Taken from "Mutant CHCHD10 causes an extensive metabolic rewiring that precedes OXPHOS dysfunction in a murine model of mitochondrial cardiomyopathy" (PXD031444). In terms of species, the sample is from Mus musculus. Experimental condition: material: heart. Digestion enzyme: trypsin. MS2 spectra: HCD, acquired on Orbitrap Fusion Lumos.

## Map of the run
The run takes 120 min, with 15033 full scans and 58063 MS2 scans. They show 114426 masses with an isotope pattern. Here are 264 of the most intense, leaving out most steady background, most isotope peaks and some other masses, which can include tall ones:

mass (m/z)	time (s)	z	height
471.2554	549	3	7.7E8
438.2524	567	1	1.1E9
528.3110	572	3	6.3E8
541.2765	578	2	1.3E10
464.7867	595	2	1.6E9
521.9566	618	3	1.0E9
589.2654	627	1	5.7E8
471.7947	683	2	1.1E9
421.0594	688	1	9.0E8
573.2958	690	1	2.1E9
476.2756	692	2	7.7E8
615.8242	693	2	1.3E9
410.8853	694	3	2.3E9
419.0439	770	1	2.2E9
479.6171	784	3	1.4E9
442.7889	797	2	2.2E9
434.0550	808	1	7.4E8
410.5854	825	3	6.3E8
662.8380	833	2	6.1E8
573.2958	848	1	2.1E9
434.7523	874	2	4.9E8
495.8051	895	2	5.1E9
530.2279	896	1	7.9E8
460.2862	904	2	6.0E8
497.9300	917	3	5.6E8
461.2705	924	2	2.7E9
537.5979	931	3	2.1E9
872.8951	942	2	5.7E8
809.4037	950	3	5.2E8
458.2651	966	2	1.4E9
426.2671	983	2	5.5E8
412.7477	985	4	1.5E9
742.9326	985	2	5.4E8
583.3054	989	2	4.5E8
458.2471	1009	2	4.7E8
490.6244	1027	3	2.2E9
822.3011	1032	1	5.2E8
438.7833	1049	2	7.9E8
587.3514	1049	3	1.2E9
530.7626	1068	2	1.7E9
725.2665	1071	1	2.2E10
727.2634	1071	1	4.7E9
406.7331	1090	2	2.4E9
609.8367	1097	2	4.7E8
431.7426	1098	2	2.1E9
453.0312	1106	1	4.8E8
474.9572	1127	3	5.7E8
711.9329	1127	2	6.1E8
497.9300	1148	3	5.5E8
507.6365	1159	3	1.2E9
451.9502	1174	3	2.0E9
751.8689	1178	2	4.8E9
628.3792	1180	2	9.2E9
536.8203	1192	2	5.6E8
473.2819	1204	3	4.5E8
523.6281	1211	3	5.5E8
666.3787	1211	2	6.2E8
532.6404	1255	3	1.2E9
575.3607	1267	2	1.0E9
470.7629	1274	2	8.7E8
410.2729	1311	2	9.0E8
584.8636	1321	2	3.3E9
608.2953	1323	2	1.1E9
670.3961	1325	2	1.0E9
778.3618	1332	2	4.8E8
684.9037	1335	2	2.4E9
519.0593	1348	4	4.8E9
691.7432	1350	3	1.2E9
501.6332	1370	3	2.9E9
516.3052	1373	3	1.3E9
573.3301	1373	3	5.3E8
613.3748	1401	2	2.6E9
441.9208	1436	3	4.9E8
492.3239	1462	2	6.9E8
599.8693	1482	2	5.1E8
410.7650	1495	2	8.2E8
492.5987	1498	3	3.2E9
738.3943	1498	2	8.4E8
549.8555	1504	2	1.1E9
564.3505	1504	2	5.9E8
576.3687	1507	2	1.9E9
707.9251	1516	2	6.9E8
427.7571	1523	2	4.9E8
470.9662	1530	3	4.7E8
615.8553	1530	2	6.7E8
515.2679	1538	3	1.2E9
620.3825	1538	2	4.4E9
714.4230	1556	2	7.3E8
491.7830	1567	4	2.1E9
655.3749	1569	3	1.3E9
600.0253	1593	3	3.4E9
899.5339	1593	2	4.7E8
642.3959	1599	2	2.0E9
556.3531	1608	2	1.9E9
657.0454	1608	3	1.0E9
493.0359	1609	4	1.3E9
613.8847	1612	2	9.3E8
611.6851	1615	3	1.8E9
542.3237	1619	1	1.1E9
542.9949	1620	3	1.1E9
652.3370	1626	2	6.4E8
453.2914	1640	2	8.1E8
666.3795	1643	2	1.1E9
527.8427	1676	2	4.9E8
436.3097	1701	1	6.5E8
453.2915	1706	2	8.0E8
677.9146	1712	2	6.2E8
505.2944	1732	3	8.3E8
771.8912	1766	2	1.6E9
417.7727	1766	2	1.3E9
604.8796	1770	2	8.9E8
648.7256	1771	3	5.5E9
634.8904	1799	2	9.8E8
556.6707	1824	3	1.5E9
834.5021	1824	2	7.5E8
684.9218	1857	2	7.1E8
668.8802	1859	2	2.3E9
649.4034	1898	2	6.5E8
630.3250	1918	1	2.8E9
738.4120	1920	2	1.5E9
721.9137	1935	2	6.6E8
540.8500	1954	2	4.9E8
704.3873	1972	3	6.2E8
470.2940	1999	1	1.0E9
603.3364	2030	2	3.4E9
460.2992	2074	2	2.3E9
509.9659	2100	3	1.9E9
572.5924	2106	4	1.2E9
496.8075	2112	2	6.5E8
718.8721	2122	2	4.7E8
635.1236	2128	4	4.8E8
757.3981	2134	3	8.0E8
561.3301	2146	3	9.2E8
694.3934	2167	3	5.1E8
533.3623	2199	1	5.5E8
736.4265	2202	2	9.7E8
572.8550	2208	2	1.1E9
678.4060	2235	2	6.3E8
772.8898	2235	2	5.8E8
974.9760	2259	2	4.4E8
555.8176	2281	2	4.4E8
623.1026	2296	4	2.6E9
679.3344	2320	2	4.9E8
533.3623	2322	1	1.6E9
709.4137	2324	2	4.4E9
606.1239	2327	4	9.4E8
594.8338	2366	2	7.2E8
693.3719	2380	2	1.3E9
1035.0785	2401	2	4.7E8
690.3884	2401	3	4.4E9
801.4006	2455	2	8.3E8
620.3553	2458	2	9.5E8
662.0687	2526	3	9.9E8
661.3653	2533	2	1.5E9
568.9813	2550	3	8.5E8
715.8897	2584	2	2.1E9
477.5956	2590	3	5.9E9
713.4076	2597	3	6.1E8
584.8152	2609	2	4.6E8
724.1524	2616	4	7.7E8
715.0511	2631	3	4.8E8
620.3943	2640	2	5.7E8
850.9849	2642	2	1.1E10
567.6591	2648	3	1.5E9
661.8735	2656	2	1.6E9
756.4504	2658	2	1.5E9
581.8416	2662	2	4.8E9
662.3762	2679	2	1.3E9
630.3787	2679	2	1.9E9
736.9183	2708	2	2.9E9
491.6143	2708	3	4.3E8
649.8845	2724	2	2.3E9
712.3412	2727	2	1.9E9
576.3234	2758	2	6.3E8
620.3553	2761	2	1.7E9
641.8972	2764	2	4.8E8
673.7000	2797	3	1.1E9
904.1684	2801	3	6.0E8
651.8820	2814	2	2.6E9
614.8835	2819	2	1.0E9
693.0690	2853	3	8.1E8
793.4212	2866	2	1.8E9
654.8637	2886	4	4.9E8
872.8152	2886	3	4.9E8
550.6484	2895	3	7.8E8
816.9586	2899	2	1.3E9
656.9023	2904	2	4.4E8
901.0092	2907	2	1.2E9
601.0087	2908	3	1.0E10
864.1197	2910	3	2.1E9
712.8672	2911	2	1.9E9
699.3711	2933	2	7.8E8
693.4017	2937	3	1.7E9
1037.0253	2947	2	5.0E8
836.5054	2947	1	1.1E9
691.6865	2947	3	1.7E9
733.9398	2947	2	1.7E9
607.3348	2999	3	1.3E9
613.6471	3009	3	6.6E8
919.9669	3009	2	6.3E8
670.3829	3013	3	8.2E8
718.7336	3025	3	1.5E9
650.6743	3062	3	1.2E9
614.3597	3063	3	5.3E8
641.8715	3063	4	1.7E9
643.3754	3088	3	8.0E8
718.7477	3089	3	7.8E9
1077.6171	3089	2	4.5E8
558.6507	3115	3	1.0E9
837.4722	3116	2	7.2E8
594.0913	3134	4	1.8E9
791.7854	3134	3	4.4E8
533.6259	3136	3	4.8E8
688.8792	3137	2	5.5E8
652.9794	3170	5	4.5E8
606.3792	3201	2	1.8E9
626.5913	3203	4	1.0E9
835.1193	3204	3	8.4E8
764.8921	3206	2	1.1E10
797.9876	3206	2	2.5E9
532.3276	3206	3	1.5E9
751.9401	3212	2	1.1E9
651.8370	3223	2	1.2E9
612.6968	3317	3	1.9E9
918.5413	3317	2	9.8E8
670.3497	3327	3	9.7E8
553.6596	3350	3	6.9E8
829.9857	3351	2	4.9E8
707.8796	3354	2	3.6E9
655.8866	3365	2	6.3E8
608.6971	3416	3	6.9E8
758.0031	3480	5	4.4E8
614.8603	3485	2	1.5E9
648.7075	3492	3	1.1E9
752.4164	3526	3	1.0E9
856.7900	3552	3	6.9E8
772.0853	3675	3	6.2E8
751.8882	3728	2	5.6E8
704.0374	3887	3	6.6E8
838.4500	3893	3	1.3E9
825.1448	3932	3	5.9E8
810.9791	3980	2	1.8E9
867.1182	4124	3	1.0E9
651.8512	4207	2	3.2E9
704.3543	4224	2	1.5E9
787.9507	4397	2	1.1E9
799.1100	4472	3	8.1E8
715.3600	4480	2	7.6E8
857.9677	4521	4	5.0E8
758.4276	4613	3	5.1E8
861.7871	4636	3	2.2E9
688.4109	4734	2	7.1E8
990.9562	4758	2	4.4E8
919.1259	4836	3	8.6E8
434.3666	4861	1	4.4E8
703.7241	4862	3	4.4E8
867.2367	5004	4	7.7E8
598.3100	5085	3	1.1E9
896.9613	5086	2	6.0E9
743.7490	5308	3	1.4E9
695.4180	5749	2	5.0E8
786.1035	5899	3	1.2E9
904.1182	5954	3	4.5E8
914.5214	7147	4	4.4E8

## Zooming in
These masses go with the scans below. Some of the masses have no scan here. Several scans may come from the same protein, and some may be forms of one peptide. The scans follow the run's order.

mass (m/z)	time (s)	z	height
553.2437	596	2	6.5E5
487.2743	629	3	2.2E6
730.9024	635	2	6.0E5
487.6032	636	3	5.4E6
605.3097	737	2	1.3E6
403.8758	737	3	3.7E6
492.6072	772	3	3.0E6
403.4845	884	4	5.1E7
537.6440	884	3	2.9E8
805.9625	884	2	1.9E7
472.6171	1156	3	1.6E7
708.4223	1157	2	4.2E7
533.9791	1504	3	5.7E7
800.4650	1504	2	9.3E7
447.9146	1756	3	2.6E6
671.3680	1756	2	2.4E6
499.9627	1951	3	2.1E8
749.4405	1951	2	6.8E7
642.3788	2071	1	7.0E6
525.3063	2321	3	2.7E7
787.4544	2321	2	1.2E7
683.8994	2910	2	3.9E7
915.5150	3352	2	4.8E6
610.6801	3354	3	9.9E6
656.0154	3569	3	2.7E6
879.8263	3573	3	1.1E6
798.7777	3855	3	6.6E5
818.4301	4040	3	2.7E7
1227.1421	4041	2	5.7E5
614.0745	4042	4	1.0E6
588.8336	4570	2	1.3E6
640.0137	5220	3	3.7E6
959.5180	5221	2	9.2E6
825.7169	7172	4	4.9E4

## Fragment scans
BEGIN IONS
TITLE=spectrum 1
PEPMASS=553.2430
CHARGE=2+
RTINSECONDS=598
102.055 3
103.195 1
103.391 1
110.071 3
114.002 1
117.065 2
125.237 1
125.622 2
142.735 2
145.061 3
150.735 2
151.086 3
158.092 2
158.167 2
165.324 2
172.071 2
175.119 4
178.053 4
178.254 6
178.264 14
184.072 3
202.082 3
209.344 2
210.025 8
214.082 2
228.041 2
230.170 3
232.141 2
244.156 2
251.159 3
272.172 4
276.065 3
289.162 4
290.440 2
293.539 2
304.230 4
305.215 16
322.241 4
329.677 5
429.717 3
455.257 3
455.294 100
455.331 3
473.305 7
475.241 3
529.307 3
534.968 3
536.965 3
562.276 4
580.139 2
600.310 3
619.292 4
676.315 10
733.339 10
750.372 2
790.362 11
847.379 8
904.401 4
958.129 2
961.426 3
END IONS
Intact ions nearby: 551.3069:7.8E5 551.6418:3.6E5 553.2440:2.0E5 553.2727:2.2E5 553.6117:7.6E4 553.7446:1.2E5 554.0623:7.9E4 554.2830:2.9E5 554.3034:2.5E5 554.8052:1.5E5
Peak assignments: no ion series assigned
Likeliest peptide: unassigned

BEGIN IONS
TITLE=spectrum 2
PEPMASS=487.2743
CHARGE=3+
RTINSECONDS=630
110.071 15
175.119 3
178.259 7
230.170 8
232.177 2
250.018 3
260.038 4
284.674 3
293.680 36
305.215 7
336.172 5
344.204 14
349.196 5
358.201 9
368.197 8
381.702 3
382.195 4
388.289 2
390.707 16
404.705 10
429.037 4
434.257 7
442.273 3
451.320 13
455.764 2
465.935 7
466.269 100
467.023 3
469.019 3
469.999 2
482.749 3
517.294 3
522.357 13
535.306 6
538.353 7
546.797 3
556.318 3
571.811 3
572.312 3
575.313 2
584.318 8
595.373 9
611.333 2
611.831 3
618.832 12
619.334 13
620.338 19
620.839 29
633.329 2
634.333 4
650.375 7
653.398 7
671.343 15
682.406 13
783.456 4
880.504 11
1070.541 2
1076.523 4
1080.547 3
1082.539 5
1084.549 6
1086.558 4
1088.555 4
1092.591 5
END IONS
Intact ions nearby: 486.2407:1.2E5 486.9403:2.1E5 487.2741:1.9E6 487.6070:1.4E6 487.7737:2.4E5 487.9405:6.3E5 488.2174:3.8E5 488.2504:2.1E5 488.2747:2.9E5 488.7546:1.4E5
Peak assignments:
| m/z | ion |
|---|---|
| 451.320 | y1 |
| 522.357 | y2 |
| 653.398 | y3 |
| 442.273 | b1 |
| 556.318 | b2 |
| 110.071 | immonium H |
| 305.215 | cleaved tag |
Likeliest peptide: [TMTpro]-HNNHMAK[TMTpro]
ID confidence: 90%
From: Creatine kinase M-type (Ckm, P07310) (or a close relative)

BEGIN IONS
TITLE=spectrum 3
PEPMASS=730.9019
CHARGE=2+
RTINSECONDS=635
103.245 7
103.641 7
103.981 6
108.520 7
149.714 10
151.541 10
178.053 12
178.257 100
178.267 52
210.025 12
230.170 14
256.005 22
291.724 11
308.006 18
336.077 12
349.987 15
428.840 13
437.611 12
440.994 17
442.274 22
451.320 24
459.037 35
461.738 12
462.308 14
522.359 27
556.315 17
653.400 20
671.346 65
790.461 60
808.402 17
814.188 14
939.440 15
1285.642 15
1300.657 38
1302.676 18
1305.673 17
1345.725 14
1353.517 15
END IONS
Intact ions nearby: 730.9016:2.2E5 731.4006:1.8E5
Against scan 2, the neutral mass is about 0.99 Da heavier. Recurring here: that scan's b1, b2, y1, y2 and y3.
Peak assignments:
| m/z | ion |
|---|---|
| 451.320 | y1 |
| 522.359 | y2 |
| 653.400 | y3 |
| 790.461 | y4 |
| 442.274 | b1 |
| 556.315 | b2 |
| 671.346 | b3 |
| 808.402 | b4 |
| 939.440 | b5 |
Likeliest peptide: [TMTpro]-HNN[Deamidated]HMAK[TMTpro]
ID confidence: 99%
From: Creatine kinase M-type (Ckm, P07310) (or a close relative)

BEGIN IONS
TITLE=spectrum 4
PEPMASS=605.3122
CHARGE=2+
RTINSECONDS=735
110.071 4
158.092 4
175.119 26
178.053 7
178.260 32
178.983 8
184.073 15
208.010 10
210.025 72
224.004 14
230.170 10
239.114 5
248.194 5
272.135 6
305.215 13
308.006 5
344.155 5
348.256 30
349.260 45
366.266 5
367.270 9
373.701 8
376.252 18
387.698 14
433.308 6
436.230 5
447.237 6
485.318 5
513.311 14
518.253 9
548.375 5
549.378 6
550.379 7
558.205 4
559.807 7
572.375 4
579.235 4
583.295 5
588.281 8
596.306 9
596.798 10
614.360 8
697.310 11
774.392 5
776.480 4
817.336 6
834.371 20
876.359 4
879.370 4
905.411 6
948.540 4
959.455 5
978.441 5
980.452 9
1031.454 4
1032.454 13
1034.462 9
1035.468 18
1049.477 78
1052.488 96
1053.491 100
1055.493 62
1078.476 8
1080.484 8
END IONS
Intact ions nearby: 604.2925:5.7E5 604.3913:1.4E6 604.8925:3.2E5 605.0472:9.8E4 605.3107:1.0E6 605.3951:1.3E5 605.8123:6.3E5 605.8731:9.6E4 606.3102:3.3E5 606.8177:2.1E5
Peak assignments:
| m/z | ion |
|---|---|
| 175.119 | y1 |
| 436.230 | y3 |
| 697.310 | y5 |
| 834.371 | y6 |
| 376.252 | b1 |
| 513.311 | b2 |
| 614.360 | b3 |
| 774.392 | b4 |
| 387.698 | b4++ |
| 518.253 | b6++ |
| 158.092 | y1-NH3 |
| 272.135 | y2-NH3 |
| 579.235 | y4-NH3 |
| 817.336 | y6-NH3 |
| 348.256 | a1 |
| 485.318 | a2 |
| 596.306 | parent-H2O++ |
| 596.798 | parent-NH3++ |
| 110.071 | immonium H |
| 305.215 | cleaved tag |
Likeliest peptide: [TMTpro]-AHTC[Carbamidomethyl]FNR
ID confidence: 98%
From: E3 ubiquitin-protein ligase NEDD4 (Nedd4, P46935) (or a close relative)

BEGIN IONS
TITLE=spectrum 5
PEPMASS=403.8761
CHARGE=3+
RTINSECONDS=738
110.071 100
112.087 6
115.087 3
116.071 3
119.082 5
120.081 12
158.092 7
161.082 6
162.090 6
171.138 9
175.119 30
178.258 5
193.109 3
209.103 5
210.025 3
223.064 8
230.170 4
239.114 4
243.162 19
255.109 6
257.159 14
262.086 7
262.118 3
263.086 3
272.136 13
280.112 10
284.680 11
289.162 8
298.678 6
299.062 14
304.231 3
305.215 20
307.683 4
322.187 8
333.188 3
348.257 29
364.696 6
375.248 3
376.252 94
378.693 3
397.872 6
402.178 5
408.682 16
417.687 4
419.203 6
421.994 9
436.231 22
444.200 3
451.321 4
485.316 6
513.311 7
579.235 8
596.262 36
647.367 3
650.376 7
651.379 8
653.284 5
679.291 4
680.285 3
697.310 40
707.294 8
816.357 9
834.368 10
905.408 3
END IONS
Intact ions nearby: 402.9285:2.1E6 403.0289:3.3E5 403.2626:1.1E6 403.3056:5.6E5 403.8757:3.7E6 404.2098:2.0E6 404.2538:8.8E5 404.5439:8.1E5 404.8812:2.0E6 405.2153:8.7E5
The same neutral mass as scan 4, in a different charge state and at about the same time. Shared peaks include scan 4's b1, b2, y1, y3, y5 and y6.
Peak assignments:
| m/z | ion |
|---|---|
| 175.119 | y1 |
| 289.162 | y2 |
| 436.231 | y3 |
| 596.262 | y4 |
| 697.310 | y5 |
| 834.368 | y6 |
| 417.687 | y6++ |
| 376.252 | b1 |
| 513.311 | b2 |
| 257.159 | b2++ |
| 307.683 | b3++ |
| 158.092 | y1-NH3 |
| 272.136 | y2-NH3 |
| 419.203 | y3-NH3 |
| 579.235 | y4-NH3 |
| 680.285 | y5-NH3 |
| 816.357 | y6-H2O |
| 408.682 | y6-H2O++ |
| 298.678 | b3-H2O++ |
| 378.693 | b4-H2O++ |
| 348.257 | a1 |
| 485.316 | a2 |
| 397.872 | parent-H2O+++ |
| 239.114 | HT internal |
| 262.086 | TC[Carbamidomethyl] internal |
| 262.118 | FN internal |
| 110.071 | immonium H |
| 112.087 | immonium R-NH3 |
| 120.081 | immonium F |
| 305.215 | cleaved tag |
Likeliest peptide: [TMTpro]-AHTC[Carbamidomethyl]FNR
ID confidence: 99%
From: E3 ubiquitin-protein ligase NEDD4 (Nedd4, P46935) (or a close relative)

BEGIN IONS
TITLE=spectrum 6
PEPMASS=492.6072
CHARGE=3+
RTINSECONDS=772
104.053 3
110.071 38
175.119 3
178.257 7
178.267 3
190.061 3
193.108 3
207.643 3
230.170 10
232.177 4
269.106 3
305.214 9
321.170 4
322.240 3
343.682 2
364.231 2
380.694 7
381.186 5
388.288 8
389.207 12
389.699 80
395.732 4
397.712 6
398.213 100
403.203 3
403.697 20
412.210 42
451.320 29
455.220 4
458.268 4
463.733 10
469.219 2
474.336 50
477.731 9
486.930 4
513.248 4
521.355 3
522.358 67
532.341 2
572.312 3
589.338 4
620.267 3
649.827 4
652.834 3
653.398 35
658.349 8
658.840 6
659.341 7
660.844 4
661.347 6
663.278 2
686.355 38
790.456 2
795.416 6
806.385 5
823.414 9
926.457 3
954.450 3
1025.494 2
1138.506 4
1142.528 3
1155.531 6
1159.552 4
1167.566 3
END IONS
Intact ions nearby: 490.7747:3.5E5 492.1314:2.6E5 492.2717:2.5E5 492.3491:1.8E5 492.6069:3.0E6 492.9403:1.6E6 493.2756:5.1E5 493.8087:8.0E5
Compared with scan 2, this peptide measures about 16.00 Da heavier. The peaks in common include scan 2's y1, y2 and y3. Shifted by that mass: that scan's b1 to 458.268, b2 to 572.312.
Peak assignments:
| m/z | ion |
|---|---|
| 451.320 | y1 |
| 522.358 | y2 |
| 653.398 | y3 |
| 790.456 | y4 |
| 395.732 | y4++ |
| 458.268 | b1 |
| 572.312 | b2 |
| 686.355 | b3 |
| 343.682 | b3++ |
| 823.414 | b4 |
| 412.210 | b4++ |
| 954.450 | b5 |
| 477.731 | b5++ |
| 1025.494 | b6 |
| 513.248 | b6++ |
| 806.385 | b4-NH3 |
| 403.203 | b4-H2O++ |
| 403.697 | b4-NH3++ |
| 469.219 | b5-NH3++ |
| 795.416 | a4 |
| 926.457 | a5 |
| 486.930 | parent-NH3+++ |
| 269.106 | HM internal |
| 104.053 | immonium M |
| 110.071 | immonium H |
| 305.214 | cleaved tag |
Likeliest peptide: [TMTpro]-H[Oxidation]NNHMAK[TMTpro]
ID confidence: 90%
From: Creatine kinase M-type (Ckm, P07310) (or a close relative)

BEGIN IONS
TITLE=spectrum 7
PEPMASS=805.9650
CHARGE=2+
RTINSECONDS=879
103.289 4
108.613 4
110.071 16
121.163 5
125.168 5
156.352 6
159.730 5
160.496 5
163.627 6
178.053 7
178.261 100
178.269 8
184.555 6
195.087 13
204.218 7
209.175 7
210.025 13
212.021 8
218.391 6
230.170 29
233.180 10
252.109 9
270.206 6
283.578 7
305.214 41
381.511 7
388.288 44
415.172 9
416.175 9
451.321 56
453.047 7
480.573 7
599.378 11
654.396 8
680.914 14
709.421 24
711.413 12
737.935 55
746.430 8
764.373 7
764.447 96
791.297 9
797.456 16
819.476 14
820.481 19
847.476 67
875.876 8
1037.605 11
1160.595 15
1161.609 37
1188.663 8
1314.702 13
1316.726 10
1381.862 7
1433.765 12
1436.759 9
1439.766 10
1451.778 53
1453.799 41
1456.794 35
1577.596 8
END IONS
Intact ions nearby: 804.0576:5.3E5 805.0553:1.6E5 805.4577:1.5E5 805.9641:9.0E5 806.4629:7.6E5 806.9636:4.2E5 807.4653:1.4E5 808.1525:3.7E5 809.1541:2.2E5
Peak assignments:
| m/z | ion |
|---|---|
| 451.321 | y1 |
| 764.447 | y4 |
| 195.087 | b2 |
| 252.109 | b3 |
| 415.172 | b4 |
| 847.476 | b5 |
| 1160.595 | b8 |
| 746.430 | y4-H2O |
| 819.476 | a5 |
| 797.456 | parent-NH3++ |
| 110.071 | immonium H |
| 305.214 | cleaved tag |
Likeliest peptide: HGGYK[TMTpro]PTDK[TMTpro]
ID confidence: 98%
From: Creatine kinase M-type (Ckm, P07310)

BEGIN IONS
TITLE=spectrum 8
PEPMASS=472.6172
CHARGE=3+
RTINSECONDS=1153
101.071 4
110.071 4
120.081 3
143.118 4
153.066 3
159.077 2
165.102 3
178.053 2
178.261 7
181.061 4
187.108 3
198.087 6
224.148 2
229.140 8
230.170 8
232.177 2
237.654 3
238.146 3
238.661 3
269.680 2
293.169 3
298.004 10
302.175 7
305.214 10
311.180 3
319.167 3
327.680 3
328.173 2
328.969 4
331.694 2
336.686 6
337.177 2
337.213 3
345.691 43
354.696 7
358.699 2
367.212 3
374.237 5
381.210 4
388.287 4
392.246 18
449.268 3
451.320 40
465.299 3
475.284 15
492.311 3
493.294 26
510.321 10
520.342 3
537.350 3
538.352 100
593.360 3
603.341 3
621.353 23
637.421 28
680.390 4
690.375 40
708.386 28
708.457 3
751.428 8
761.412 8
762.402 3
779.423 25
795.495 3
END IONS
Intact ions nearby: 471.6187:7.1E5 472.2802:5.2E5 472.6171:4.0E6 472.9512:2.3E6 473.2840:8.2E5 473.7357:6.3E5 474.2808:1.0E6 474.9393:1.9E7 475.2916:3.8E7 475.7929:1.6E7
Peak assignments:
| m/z | ion |
|---|---|
| 451.320 | y1 |
| 538.352 | y2 |
| 269.680 | y2++ |
| 637.421 | y3 |
| 708.457 | y4 |
| 795.495 | y5 |
| 392.246 | b1 |
| 493.294 | b2 |
| 621.353 | b3 |
| 708.386 | b4 |
| 779.423 | b5 |
| 520.342 | y2-H2O |
| 475.284 | b2-H2O |
| 603.341 | b3-H2O |
| 690.375 | b4-H2O |
| 761.412 | b5-H2O |
| 762.402 | b5-NH3 |
| 465.299 | a2 |
| 593.360 | a3 |
| 680.390 | a4 |
| 751.428 | a5 |
| 159.077 | SA internal |
| 187.108 | VS internal |
| 101.071 | immonium Q |
| 305.214 | cleaved tag |
Likeliest peptide: [TMTpro]-STQSAVSK[TMTpro]
ID confidence: 99%
From: NADH dehydrogenase [ubiquinone] iron-sulfur protein 7, mitochondrial (Ndufs7, Q9DC70)

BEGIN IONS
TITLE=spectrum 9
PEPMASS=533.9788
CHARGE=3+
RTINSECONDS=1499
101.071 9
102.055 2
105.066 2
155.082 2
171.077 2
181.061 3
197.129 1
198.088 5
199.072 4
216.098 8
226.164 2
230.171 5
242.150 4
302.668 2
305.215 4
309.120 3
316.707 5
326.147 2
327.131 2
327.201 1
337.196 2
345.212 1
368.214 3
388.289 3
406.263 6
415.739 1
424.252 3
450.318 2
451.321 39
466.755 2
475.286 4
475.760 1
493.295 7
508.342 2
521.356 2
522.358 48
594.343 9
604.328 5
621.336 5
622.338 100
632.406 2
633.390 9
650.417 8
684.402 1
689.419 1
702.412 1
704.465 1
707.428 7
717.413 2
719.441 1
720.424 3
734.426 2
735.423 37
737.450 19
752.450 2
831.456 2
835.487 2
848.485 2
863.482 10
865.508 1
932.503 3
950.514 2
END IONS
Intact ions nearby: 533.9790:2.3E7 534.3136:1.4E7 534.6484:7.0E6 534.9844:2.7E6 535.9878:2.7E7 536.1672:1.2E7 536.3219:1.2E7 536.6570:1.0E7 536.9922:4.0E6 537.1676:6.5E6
Peak assignments:
| m/z | ion |
|---|---|
| 451.321 | y1 |
| 226.164 | y1++ |
| 522.358 | y2 |
| 650.417 | y3 |
| 737.450 | y4 |
| 865.508 | y5 |
| 406.263 | b1 |
| 493.295 | b2 |
| 622.338 | b3 |
| 735.423 | b4 |
| 863.482 | b5 |
| 950.514 | b6 |
| 632.406 | y3-H2O |
| 633.390 | y3-NH3 |
| 719.441 | y4-H2O |
| 720.424 | y4-NH3 |
| 848.485 | y5-NH3 |
| 424.252 | y5-H2O++ |
| 475.286 | b2-H2O |
| 604.328 | b3-H2O |
| 717.413 | b4-H2O |
| 932.503 | b6-H2O |
| 594.343 | a3 |
| 707.428 | a4 |
| 835.487 | a5 |
| 198.088 | QS-H2O internal |
| 216.098 | QS internal |
| 242.150 | IQ internal |
| 101.071 | immonium Q |
| 102.055 | immonium E |
| 305.215 | cleaved tag |
Likeliest peptide: [TMTpro]-TSEIQSQAK[TMTpro]
ID confidence: 99%
From: Apolipoprotein A-II (Apoa2, P09813)

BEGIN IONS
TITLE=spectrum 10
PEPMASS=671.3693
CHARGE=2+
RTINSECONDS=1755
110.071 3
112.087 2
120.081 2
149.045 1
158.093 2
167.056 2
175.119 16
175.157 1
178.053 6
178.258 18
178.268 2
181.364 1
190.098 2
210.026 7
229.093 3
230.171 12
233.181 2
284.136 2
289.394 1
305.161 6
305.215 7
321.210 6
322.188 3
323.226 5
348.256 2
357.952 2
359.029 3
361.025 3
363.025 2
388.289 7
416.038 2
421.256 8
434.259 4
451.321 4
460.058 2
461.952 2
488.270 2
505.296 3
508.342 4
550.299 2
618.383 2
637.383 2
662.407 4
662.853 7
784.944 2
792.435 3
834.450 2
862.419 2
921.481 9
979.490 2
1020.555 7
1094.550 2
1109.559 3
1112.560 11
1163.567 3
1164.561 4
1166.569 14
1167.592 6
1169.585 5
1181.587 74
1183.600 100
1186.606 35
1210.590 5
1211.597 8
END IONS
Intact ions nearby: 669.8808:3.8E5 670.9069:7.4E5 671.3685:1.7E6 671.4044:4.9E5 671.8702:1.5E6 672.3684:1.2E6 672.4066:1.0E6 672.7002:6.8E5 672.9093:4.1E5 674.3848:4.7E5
Peak assignments:
| m/z | ion |
|---|---|
| 175.119 | y1 |
| 322.188 | y2 |
| 421.256 | y3 |
| 550.299 | y4 |
| 229.093 | b3 |
| 792.435 | b5 |
| 921.481 | b6 |
| 1020.555 | b7 |
| 158.093 | y1-NH3 |
| 305.161 | y2-NH3 |
| 662.853 | parent-NH3++ |
| 112.087 | immonium R-NH3 |
| 120.081 | immonium F |
| 305.215 | cleaved tag |
Likeliest peptide: GGNMK[TMTpro]EVFR
ID confidence: 99%
From: Creatine kinase M-type (Ckm, P07310)

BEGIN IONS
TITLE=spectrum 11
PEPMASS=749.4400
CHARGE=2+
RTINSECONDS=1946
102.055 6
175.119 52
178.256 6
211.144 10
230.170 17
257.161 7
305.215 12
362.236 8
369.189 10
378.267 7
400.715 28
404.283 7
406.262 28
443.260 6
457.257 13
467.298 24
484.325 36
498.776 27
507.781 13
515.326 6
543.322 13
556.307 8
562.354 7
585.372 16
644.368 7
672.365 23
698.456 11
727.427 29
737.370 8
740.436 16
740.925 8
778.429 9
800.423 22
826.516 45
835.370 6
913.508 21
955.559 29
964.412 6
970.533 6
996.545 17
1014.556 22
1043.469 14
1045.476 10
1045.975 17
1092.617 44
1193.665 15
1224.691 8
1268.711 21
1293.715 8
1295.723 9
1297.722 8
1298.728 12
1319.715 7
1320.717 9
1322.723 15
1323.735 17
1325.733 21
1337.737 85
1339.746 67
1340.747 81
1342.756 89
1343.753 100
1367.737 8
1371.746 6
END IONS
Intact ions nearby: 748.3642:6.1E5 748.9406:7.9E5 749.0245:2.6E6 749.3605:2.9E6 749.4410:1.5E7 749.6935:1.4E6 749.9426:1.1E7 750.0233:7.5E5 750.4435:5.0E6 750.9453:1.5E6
Peak assignments:
| m/z | ion |
|---|---|
| 175.119 | y1 |
| 484.325 | y4 |
| 585.372 | y5 |
| 698.456 | y6 |
| 826.516 | y7 |
| 955.559 | y8 |
| 1092.617 | y9 |
| 406.262 | b1 |
| 543.322 | b2 |
| 672.365 | b3 |
| 800.423 | b4 |
| 913.508 | b5 |
| 457.257 | b5++ |
| 1014.556 | b6 |
| 507.781 | b6++ |
| 556.307 | b7++ |
| 1224.691 | b8 |
| 257.161 | y2-NH3 |
| 467.298 | y4-NH3 |
| 996.545 | b6-H2O |
| 498.776 | b6-H2O++ |
| 378.267 | a1 |
| 515.326 | a2 |
| 644.368 | a3 |
| 740.436 | parent-H2O++ |
| 740.925 | parent-NH3++ |
| 211.144 | PL internal |
| 102.055 | immonium E |
| 305.215 | cleaved tag |
Likeliest peptide: [TMTpro]-THEQLTPLVR
ID confidence: 99%
From: Apolipoprotein A-II (Apoa2, P09813)

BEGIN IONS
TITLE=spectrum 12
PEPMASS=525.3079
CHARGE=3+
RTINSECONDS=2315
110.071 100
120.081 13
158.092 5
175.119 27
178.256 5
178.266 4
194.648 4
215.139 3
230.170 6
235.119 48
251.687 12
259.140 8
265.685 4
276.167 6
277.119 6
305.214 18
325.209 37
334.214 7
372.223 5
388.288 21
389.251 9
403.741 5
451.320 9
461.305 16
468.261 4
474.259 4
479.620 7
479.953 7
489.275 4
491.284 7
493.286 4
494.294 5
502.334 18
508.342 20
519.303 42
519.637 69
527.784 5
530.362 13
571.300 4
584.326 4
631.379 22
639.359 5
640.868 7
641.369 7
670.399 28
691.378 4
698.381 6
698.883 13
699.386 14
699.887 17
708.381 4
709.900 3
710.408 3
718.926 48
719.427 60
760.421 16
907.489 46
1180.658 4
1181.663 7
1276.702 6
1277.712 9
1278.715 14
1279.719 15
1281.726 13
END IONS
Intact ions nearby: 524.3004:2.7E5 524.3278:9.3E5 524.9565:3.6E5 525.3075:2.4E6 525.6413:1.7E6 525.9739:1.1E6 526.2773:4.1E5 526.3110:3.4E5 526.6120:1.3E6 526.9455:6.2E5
Peak assignments:
| m/z | ion |
|---|---|
| 175.119 | y1 |
| 276.167 | y2 |
| 389.251 | y3 |
| 502.334 | y4 |
| 631.379 | y5 |
| 760.421 | y6 |
| 907.489 | y7 |
| 670.399 | y8++ |
| 718.926 | y9++ |
| 479.620 | y9+++ |
| 235.119 | b2 |
| 334.214 | b3++ |
| 158.092 | y1-NH3 |
| 259.140 | y2-NH3 |
| 372.223 | y3-NH3 |
| 710.408 | y9-NH3++ |
| 325.209 | b3-H2O++ |
| 527.784 | b6-H2O++ |
| 584.326 | b7-H2O++ |
| 1281.726 | b8-NH3 |
| 640.868 | b8-H2O++ |
| 641.369 | b8-NH3++ |
| 519.303 | parent-H2O+++ |
| 215.139 | LT internal |
| 277.119 | FE internal |
| 530.362 | PK[TMTpro] internal |
| 110.071 | immonium H |
| 120.081 | immonium F |
| 305.214 | cleaved tag |
| 479.953 | y9+++ isotope |
| 519.637 | parent-H2O+++ isotope |
| 719.427 | y9++ isotope |
Likeliest peptide: HPK[TMTpro]FEEILTR
ID confidence: 99%
From: Creatine kinase M-type (Ckm, P07310)

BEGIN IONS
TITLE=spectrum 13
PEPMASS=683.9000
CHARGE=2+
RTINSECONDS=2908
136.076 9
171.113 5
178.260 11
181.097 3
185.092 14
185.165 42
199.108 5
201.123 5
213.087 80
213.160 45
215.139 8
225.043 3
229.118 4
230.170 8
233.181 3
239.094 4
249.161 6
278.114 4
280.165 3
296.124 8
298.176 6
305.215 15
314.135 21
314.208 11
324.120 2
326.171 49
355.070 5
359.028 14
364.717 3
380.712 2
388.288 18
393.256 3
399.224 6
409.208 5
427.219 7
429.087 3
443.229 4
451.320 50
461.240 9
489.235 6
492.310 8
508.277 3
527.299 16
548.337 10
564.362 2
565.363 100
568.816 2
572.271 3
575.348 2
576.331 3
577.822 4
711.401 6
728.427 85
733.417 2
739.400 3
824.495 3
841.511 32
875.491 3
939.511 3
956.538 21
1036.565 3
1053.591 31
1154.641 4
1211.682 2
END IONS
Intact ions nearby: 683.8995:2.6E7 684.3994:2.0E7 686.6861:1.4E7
Peak assignments:
| m/z | ion |
|---|---|
| 451.320 | y1 |
| 565.363 | y2 |
| 728.427 | y3 |
| 841.511 | y4 |
| 956.538 | y5 |
| 1053.591 | y6 |
| 527.299 | y6++ |
| 1154.641 | y7 |
| 577.822 | y7++ |
| 213.160 | b2 |
| 314.208 | b3 |
| 548.337 | y2-NH3 |
| 711.401 | y3-NH3 |
| 939.511 | y5-NH3 |
| 1036.565 | y6-NH3 |
| 568.816 | y7-H2O++ |
| 508.277 | b5-H2O |
| 185.165 | a2 |
| 171.113 | TP-CO internal |
| 181.097 | TP-H2O internal |
| 185.092 | PD-CO internal |
| 199.108 | TP internal |
| 201.123 | DL-CO internal |
| 213.087 | PD internal |
| 215.139 | LT internal |
| 229.118 | DL internal |
| 278.114 | YN internal |
| 296.124 | TPD-H2O internal |
| 314.135 | TPD internal |
| 326.171 | PDL internal |
| 427.219 | LTPD internal |
| 489.235 | PDLY internal |
| 136.076 | immonium Y |
| 305.215 | cleaved tag |
Likeliest peptide: VLTPDLYNK[TMTpro]
ID confidence: 99%
From: Creatine kinase M-type (Ckm, P07310)

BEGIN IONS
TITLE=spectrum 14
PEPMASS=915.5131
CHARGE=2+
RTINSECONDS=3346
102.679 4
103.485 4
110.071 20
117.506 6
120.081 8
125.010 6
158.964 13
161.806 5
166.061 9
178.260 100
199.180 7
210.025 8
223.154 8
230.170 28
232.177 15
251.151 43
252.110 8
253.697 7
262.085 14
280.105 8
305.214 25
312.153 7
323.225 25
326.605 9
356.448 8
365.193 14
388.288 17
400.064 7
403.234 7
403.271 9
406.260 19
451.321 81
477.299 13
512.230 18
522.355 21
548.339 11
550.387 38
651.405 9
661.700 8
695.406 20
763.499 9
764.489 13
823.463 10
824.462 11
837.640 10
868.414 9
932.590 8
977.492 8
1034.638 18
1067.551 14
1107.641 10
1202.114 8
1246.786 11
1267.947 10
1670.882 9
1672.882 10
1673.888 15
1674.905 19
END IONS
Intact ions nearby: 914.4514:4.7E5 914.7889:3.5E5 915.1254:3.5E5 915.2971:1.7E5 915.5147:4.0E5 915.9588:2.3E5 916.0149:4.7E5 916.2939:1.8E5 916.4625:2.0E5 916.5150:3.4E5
Peak assignments:
| m/z | ion |
|---|---|
| 451.321 | y1 |
| 522.355 | y2 |
| 651.405 | y3 |
| 764.489 | y4 |
| 406.260 | b1 |
| 477.299 | b2 |
| 548.339 | b3 |
| 695.406 | b4 |
| 823.463 | b5 |
| 120.081 | immonium F |
| 305.214 | cleaved tag |
| 824.462 | b5 isotope |
Likeliest peptide: [TMTpro]-TAAFQQDLEAK[TMTpro]
ID confidence: 90%
From: Coiled-coil domain-containing protein 127 (Ccdc127, Q3TC33)

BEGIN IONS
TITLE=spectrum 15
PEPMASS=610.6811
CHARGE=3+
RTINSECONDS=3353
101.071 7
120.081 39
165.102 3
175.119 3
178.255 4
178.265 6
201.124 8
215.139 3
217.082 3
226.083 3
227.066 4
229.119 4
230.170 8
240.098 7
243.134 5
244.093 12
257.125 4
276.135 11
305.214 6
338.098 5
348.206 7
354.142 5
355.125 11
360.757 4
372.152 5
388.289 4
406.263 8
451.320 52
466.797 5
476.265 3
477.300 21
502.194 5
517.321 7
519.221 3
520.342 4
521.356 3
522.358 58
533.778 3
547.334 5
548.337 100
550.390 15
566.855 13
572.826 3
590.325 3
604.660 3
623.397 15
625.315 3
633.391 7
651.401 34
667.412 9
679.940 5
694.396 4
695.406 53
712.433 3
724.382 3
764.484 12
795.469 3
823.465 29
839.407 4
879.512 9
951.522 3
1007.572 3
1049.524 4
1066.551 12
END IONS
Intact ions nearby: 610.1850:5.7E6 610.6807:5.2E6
The same neutral mass as scan 14, in a different charge state and at about the same time. Recurring here: scan 14's b2, b3, b4, b5, y1, y2, y3 and y4.
Peak assignments:
| m/z | ion |
|---|---|
| 451.320 | y1 |
| 522.358 | y2 |
| 651.401 | y3 |
| 764.484 | y4 |
| 879.512 | y5 |
| 1007.572 | y6 |
| 406.263 | b1 |
| 477.300 | b2 |
| 548.337 | b3 |
| 695.406 | b4 |
| 823.465 | b5 |
| 951.522 | b6 |
| 1066.551 | b7 |
| 633.391 | y3-H2O |
| 1049.524 | b7-NH3 |
| 520.342 | a3 |
| 667.412 | a4 |
| 795.469 | a5 |
| 201.124 | DL-CO internal |
| 215.139 | LE-CO internal |
| 229.119 | DL internal |
| 243.134 | LE internal |
| 244.093 | QD internal |
| 257.125 | QQ internal |
| 276.135 | FQ internal |
| 372.152 | QQD internal |
| 519.221 | FQQD internal |
| 101.071 | immonium Q |
| 120.081 | immonium F |
| 305.214 | cleaved tag |
Likeliest peptide: [TMTpro]-TAAFQQDLEAK[TMTpro]
ID confidence: 99%
From: Coiled-coil domain-containing protein 127 (Ccdc127, Q3TC33)

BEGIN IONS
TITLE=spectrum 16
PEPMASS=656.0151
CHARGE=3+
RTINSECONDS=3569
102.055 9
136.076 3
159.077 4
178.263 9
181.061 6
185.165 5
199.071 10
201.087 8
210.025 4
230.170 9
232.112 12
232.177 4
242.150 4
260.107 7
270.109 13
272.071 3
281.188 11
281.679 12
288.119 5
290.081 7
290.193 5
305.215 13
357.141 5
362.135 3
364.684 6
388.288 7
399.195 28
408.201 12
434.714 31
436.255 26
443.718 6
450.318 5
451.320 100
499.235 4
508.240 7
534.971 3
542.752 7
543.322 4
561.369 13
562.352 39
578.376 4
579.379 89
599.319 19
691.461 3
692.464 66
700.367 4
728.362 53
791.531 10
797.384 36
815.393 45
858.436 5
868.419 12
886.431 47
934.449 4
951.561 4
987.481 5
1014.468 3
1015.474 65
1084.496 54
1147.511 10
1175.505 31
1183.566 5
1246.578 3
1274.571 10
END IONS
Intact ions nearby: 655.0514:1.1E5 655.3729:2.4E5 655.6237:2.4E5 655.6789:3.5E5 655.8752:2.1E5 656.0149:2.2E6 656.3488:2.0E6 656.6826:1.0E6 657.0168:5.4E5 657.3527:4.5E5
Peak assignments:
| m/z | ion |
|---|---|
| 451.320 | y1 |
| 579.379 | y2 |
| 290.193 | y2++ |
| 692.464 | y3 |
| 791.531 | y4 |
| 951.561 | y5 |
| 436.255 | b1 |
| 599.319 | b2 |
| 728.362 | b3 |
| 815.393 | b4 |
| 886.431 | b5 |
| 1015.474 | b6 |
| 1175.505 | b7 |
| 1274.571 | b8 |
| 561.369 | y2-H2O |
| 562.352 | y2-NH3 |
| 281.679 | y2-NH3++ |
| 797.384 | b4-H2O |
| 868.419 | b5-H2O |
| 700.367 | a3 |
| 858.436 | a5 |
| 987.481 | a6 |
| 1147.511 | a7 |
| 1246.578 | a8 |
| 159.077 | SA internal |
| 201.087 | AE internal |
| 232.112 | C[Carbamidomethyl]V-CO internal |
| 242.150 | IQ internal |
| 260.107 | C[Carbamidomethyl]V internal |
| 270.109 | ESA-H2O internal |
| 272.071 | EC[Carbamidomethyl]-H2O internal |
| 288.119 | ESA internal |
| 290.081 | EC[Carbamidomethyl] internal |
| 102.055 | immonium E |
| 136.076 | immonium Y |
| 305.215 | cleaved tag |
Likeliest peptide: [TMTpro]-MYESAEC[Carbamidomethyl]VIQK[TMTpro]
ID confidence: 99%
From: GTPase IMAP family member 4 (Gimap4, Q99JY3)

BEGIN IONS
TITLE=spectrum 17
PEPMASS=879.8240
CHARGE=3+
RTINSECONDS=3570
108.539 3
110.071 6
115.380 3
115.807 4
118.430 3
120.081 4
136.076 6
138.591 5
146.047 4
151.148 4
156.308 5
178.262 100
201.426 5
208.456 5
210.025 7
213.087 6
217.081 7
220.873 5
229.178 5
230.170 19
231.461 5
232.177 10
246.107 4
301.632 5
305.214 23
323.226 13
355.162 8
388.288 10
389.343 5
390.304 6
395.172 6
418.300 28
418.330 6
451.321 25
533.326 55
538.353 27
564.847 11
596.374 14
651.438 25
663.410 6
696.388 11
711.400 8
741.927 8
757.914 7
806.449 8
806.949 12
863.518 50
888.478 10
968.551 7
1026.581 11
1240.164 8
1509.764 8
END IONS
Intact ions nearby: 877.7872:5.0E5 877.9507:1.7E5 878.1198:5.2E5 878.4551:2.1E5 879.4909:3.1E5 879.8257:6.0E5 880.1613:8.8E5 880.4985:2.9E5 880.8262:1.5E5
Peak assignments:
| m/z | ion |
|---|---|
| 451.321 | y1 |
| 538.353 | y2 |
| 651.438 | y3 |
| 863.518 | y5 |
| 1026.581 | y6 |
| 418.300 | b1 |
| 533.326 | b2 |
| 696.388 | b3 |
| 564.847 | b4++ |
| 741.927 | b7++ |
| 806.449 | b8++ |
| 390.304 | a1 |
| 213.087 | PD internal |
| 355.162 | PQE internal |
| 596.374 | YK[TMTpro] internal |
| 711.400 | N[Deamidated]YK[TMTpro] internal |
| 136.076 | immonium Y |
| 305.214 | cleaved tag |
| 806.949 | b8++ isotope |
Likeliest peptide: [TMTpro]-LN[Deamidated]YK[TMTpro]PQEEYPDLSK[TMTpro]
ID confidence: 99%
From: Creatine kinase M-type (Ckm, P07310)

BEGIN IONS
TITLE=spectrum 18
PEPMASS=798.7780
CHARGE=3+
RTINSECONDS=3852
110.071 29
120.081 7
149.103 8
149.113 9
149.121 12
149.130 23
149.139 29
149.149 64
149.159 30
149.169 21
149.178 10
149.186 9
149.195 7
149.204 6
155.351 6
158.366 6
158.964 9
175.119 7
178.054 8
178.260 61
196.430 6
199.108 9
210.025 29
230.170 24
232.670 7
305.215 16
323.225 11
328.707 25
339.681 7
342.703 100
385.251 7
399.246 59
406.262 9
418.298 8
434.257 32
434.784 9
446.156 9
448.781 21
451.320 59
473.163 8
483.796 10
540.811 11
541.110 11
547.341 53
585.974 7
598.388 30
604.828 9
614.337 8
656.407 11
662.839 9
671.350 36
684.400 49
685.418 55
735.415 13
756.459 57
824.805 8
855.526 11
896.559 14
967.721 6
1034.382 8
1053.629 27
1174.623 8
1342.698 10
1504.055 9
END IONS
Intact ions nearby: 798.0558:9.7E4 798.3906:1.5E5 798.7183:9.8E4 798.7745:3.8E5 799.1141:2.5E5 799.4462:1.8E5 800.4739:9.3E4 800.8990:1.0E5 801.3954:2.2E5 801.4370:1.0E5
Peak assignments:
| m/z | ion |
|---|---|
| 451.320 | y1 |
| 598.388 | y2 |
| 685.418 | y3 |
| 756.459 | y4 |
| 855.526 | y5 |
| 1053.629 | y7 |
| 434.257 | b1 |
| 547.341 | b2 |
| 684.400 | b3 |
| 342.703 | b3++ |
| 399.246 | b4++ |
| 896.559 | b5 |
| 448.781 | b5++ |
| 671.350 | b9++ |
| 604.828 | b8-H2O++ |
| 662.839 | b9-NH3++ |
| 406.262 | a1 |
| 656.407 | a3 |
| 199.108 | PT internal |
| 110.071 | immonium H |
| 120.081 | immonium F |
| 305.215 | cleaved tag |
Likeliest peptide: [TMTpro]-EIHLVSNEDPTVASFK[TMTpro]
ID confidence: 99%
From: Protein mono-ADP-ribosyltransferase PARP9 (Parp9, Q8CAS9)

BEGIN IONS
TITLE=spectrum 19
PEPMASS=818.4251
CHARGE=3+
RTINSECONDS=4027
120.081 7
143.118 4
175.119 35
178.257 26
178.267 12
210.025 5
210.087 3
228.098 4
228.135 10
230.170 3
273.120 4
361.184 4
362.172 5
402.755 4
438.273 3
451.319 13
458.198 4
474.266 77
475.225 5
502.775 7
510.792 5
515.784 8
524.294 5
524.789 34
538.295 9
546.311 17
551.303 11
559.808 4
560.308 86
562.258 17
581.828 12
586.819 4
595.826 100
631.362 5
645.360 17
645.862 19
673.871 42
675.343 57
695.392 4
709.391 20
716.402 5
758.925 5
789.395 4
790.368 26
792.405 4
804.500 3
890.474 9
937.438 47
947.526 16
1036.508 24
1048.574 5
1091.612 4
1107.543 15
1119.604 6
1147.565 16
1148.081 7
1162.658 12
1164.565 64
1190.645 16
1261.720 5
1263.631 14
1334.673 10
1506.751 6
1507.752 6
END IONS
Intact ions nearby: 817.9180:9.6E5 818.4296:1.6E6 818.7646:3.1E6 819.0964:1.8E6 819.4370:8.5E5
Peak assignments:
| m/z | ion |
|---|---|
| 175.119 | y1 |
| 361.184 | y3 |
| 475.225 | y4 |
| 562.258 | y5 |
| 675.343 | y6 |
| 790.368 | y7 |
| 937.438 | y8 |
| 1036.508 | y9 |
| 1107.543 | y10 |
| 1164.565 | y11 |
| 1263.631 | y12 |
| 1334.673 | y13 |
| 1506.751 | y15 |
| 947.526 | b7 |
| 474.266 | b7++ |
| 1048.574 | b8 |
| 524.789 | b8++ |
| 1119.604 | b9 |
| 560.308 | b9++ |
| 1190.645 | b10 |
| 595.826 | b10++ |
| 645.360 | b11++ |
| 673.871 | b12++ |
| 709.391 | b13++ |
| 758.925 | b14++ |
| 273.120 | y2-NH3 |
| 458.198 | y4-NH3 |
| 716.402 | b5-NH3 |
| 515.784 | b8-H2O++ |
| 551.303 | b9-H2O++ |
| 586.819 | b10-H2O++ |
| 1091.612 | a9 |
| 1162.658 | a10 |
| 228.135 | AVG internal |
| 362.172 | VFD internal |
| 120.081 | immonium F |
| 645.862 | b11++ isotope |
| 1507.752 | y15 isotope |
Likeliest peptide: [TMTpro]-RGTGGVDTAAVGAVFDISNADR
ID confidence: 90%
From: Creatine kinase M-type (Ckm, P07310)

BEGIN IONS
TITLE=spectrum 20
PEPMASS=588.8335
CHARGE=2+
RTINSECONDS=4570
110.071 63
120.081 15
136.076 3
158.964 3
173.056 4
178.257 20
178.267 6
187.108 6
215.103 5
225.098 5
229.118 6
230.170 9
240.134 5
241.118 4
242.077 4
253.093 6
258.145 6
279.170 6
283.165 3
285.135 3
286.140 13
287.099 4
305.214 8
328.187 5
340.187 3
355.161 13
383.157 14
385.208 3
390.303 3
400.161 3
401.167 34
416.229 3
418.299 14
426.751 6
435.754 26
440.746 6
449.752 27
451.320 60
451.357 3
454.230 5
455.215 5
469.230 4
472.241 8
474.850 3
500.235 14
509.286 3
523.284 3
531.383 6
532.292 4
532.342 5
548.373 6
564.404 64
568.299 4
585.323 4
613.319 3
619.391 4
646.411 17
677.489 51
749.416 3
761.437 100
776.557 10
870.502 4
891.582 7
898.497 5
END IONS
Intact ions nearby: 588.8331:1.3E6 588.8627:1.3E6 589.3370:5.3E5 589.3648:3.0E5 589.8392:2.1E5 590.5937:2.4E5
Peak assignments:
| m/z | ion |
|---|---|
| 279.170 | y2 |
| 416.229 | y3 |
| 418.299 | b1 |
| 531.383 | b2 |
| 646.411 | b3 |
| 761.437 | b4 |
| 898.497 | b5 |
| 449.752 | b5++ |
| 523.284 | b6++ |
| 440.746 | b5-H2O++ |
| 390.303 | a1 |
| 870.502 | a5 |
| 400.161 | DHF internal |
| 110.071 | immonium H |
| 120.081 | immonium F |
| 305.214 | cleaved tag |
Likeliest peptide: [TMTpro]-LIDDHFL
ID confidence: 95%
From: Creatine kinase M-type (Ckm, P07310) (or a close relative)

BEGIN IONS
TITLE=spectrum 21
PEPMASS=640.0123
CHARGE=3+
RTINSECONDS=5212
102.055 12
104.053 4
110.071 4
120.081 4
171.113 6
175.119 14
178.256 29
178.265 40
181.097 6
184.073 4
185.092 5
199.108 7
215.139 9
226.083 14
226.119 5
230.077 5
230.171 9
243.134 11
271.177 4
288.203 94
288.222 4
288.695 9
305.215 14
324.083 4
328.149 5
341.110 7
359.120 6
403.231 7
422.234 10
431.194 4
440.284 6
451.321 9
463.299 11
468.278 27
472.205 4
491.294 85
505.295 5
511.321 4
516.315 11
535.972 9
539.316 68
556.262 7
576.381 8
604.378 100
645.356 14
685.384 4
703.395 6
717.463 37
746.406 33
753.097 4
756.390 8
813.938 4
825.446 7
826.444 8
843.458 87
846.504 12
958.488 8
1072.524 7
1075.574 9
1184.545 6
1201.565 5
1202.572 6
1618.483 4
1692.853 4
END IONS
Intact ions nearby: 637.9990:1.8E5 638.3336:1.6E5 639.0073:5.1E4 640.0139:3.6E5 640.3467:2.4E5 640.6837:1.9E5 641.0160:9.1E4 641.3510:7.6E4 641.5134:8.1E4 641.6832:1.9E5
Peak assignments:
| m/z | ion |
|---|---|
| 175.119 | y1 |
| 288.203 | y2 |
| 403.231 | y3 |
| 516.315 | y4 |
| 645.356 | y5 |
| 746.406 | y6 |
| 843.458 | y7 |
| 422.234 | y7++ |
| 958.488 | y8 |
| 1072.524 | y9 |
| 1201.565 | y10 |
| 491.294 | b1 |
| 604.378 | b2 |
| 717.463 | b3 |
| 846.504 | b4 |
| 1075.574 | b6 |
| 271.177 | y2-NH3 |
| 825.446 | y7-H2O |
| 1184.545 | y10-NH3 |
| 463.299 | a1 |
| 576.381 | a2 |
| 171.113 | PT-CO internal |
| 181.097 | PT-H2O internal |
| 199.108 | PT internal |
| 215.139 | LE-CO internal |
| 230.077 | ND internal |
| 243.134 | LE internal |
| 328.149 | PTE internal |
| 341.110 | END-H2O internal |
| 359.120 | END internal |
| 472.205 | LEND internal |
| 556.262 | PTELD internal |
| 102.055 | immonium E |
| 305.215 | cleaved tag |
| 826.444 | y7-H2O isotope |
| 1202.572 | y10 isotope |
Likeliest peptide: [TMTpro]-WILENDPTELDLR
ID confidence: 99%
From: E3 ubiquitin-protein ligase NEDD4 (Nedd4, P46935)

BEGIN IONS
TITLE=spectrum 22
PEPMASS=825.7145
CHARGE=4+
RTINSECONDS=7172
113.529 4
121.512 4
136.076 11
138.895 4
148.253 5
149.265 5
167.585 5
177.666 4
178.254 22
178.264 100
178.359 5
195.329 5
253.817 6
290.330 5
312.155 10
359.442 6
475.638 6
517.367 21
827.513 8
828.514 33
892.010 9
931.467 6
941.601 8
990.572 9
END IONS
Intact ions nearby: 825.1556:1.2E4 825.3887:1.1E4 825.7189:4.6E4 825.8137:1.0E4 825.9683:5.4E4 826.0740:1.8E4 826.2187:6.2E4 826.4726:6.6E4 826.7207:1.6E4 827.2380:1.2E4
Peak assignments:
| m/z | ion |
|---|---|
| 827.513 | y7 |
| 990.572 | y8 |
| 892.010 | y16++ |
| 517.367 | b2 |
| 828.514 | b5 |
| 941.601 | b6 |
| 312.155 | PVD internal |
| 136.076 | immonium Y |
Likeliest peptide: [TMTpro]-IVPVDIYVPGC[Carbamidomethyl]PPTAEALLYGILQLQR
ID confidence: 60%
Competing matches: anything else, 40%
From: NADH dehydrogenase [ubiquinone] iron-sulfur protein 7, mitochondrial (Ndufs7, Q9DC70), if the peptide is right

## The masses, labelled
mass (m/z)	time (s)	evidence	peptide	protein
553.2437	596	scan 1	unlabelled	-
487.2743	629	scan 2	[TMTpro]-HNNHMAK[TMTpro]	Ckm (or a close relative)
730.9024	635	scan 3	[TMTpro]-HNN[Deamidated]HMAK[TMTpro]	Ckm (or a close relative)
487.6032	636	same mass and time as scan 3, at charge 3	[TMTpro]-HNN[Deamidated]HMAK[TMTpro]	Ckm (or a close relative)
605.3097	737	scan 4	[TMTpro]-AHTC[Carbamidomethyl]FNR	Nedd4 (or a close relative)
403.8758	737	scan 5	[TMTpro]-AHTC[Carbamidomethyl]FNR	Nedd4 (or a close relative)
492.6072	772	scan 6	[TMTpro]-H[Oxidation]NNHMAK[TMTpro]	Ckm (or a close relative)
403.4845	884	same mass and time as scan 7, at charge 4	HGGYK[TMTpro]PTDK[TMTpro]	Ckm
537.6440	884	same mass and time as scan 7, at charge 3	HGGYK[TMTpro]PTDK[TMTpro]	Ckm
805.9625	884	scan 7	HGGYK[TMTpro]PTDK[TMTpro]	Ckm
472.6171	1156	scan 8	[TMTpro]-STQSAVSK[TMTpro]	Ndufs7
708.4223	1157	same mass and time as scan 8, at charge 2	[TMTpro]-STQSAVSK[TMTpro]	Ndufs7
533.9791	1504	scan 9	[TMTpro]-TSEIQSQAK[TMTpro]	Apoa2
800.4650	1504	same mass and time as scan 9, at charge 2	[TMTpro]-TSEIQSQAK[TMTpro]	Apoa2
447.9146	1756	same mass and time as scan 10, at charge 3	GGNMK[TMTpro]EVFR	Ckm
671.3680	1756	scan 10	GGNMK[TMTpro]EVFR	Ckm
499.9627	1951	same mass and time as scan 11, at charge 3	[TMTpro]-THEQLTPLVR	Apoa2
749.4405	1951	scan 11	[TMTpro]-THEQLTPLVR	Apoa2
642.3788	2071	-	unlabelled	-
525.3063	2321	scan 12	HPK[TMTpro]FEEILTR	Ckm
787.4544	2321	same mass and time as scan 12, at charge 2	HPK[TMTpro]FEEILTR	Ckm
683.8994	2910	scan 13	VLTPDLYNK[TMTpro]	Ckm
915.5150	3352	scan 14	[TMTpro]-TAAFQQDLEAK[TMTpro]	Ccdc127
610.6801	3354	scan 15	[TMTpro]-TAAFQQDLEAK[TMTpro]	Ccdc127
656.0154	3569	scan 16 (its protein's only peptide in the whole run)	[TMTpro]-MYESAEC[Carbamidomethyl]VIQK[TMTpro]	Gimap4 (rests on one peptide)
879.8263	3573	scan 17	[TMTpro]-LN[Deamidated]YK[TMTpro]PQEEYPDLSK[TMTpro]	Ckm
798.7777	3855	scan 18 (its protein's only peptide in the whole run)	[TMTpro]-EIHLVSNEDPTVASFK[TMTpro]	Parp9 (rests on one peptide)
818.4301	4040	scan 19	[TMTpro]-RGTGGVDTAAVGAVFDISNADR	Ckm
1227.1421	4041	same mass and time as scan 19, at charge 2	[TMTpro]-RGTGGVDTAAVGAVFDISNADR	Ckm
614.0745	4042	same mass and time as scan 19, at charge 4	[TMTpro]-RGTGGVDTAAVGAVFDISNADR	Ckm
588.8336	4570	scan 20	[TMTpro]-LIDDHFL	Ckm (or a close relative)
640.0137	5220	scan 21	[TMTpro]-WILENDPTELDLR	Nedd4
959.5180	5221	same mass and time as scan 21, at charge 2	[TMTpro]-WILENDPTELDLR	Nedd4
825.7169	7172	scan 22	[TMTpro]-IVPVDIYVPGC[Carbamidomethyl]PPTAEALLYGILQLQR (uncertain)	Ndufs7, if the peptide is right

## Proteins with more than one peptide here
- Scans 2, 3, 6, 7, 10, 12, 13, 17, 19 and 20: 8 peptides of Creatine kinase M-type (Ckm, P07310). These scans cover residues 12-41, 97-105, 187-193, 243-251, 305-314 and 320-341 of its 381 residues. 2 of the peptides could also come from a close relative.
- Scans 4, 5 and 21: 2 peptides of E3 ubiquitin-protein ligase NEDD4 (Nedd4, P46935). These scans cover residues 674-686 and 851-857 of its 887 residues. 1 of the peptides could also come from a close relative.
- Scans 9 and 11: 2 peptides of Apolipoprotein A-II (Apoa2, P09813). These scans cover residues 54-62 and 68-77 of its 102 residues.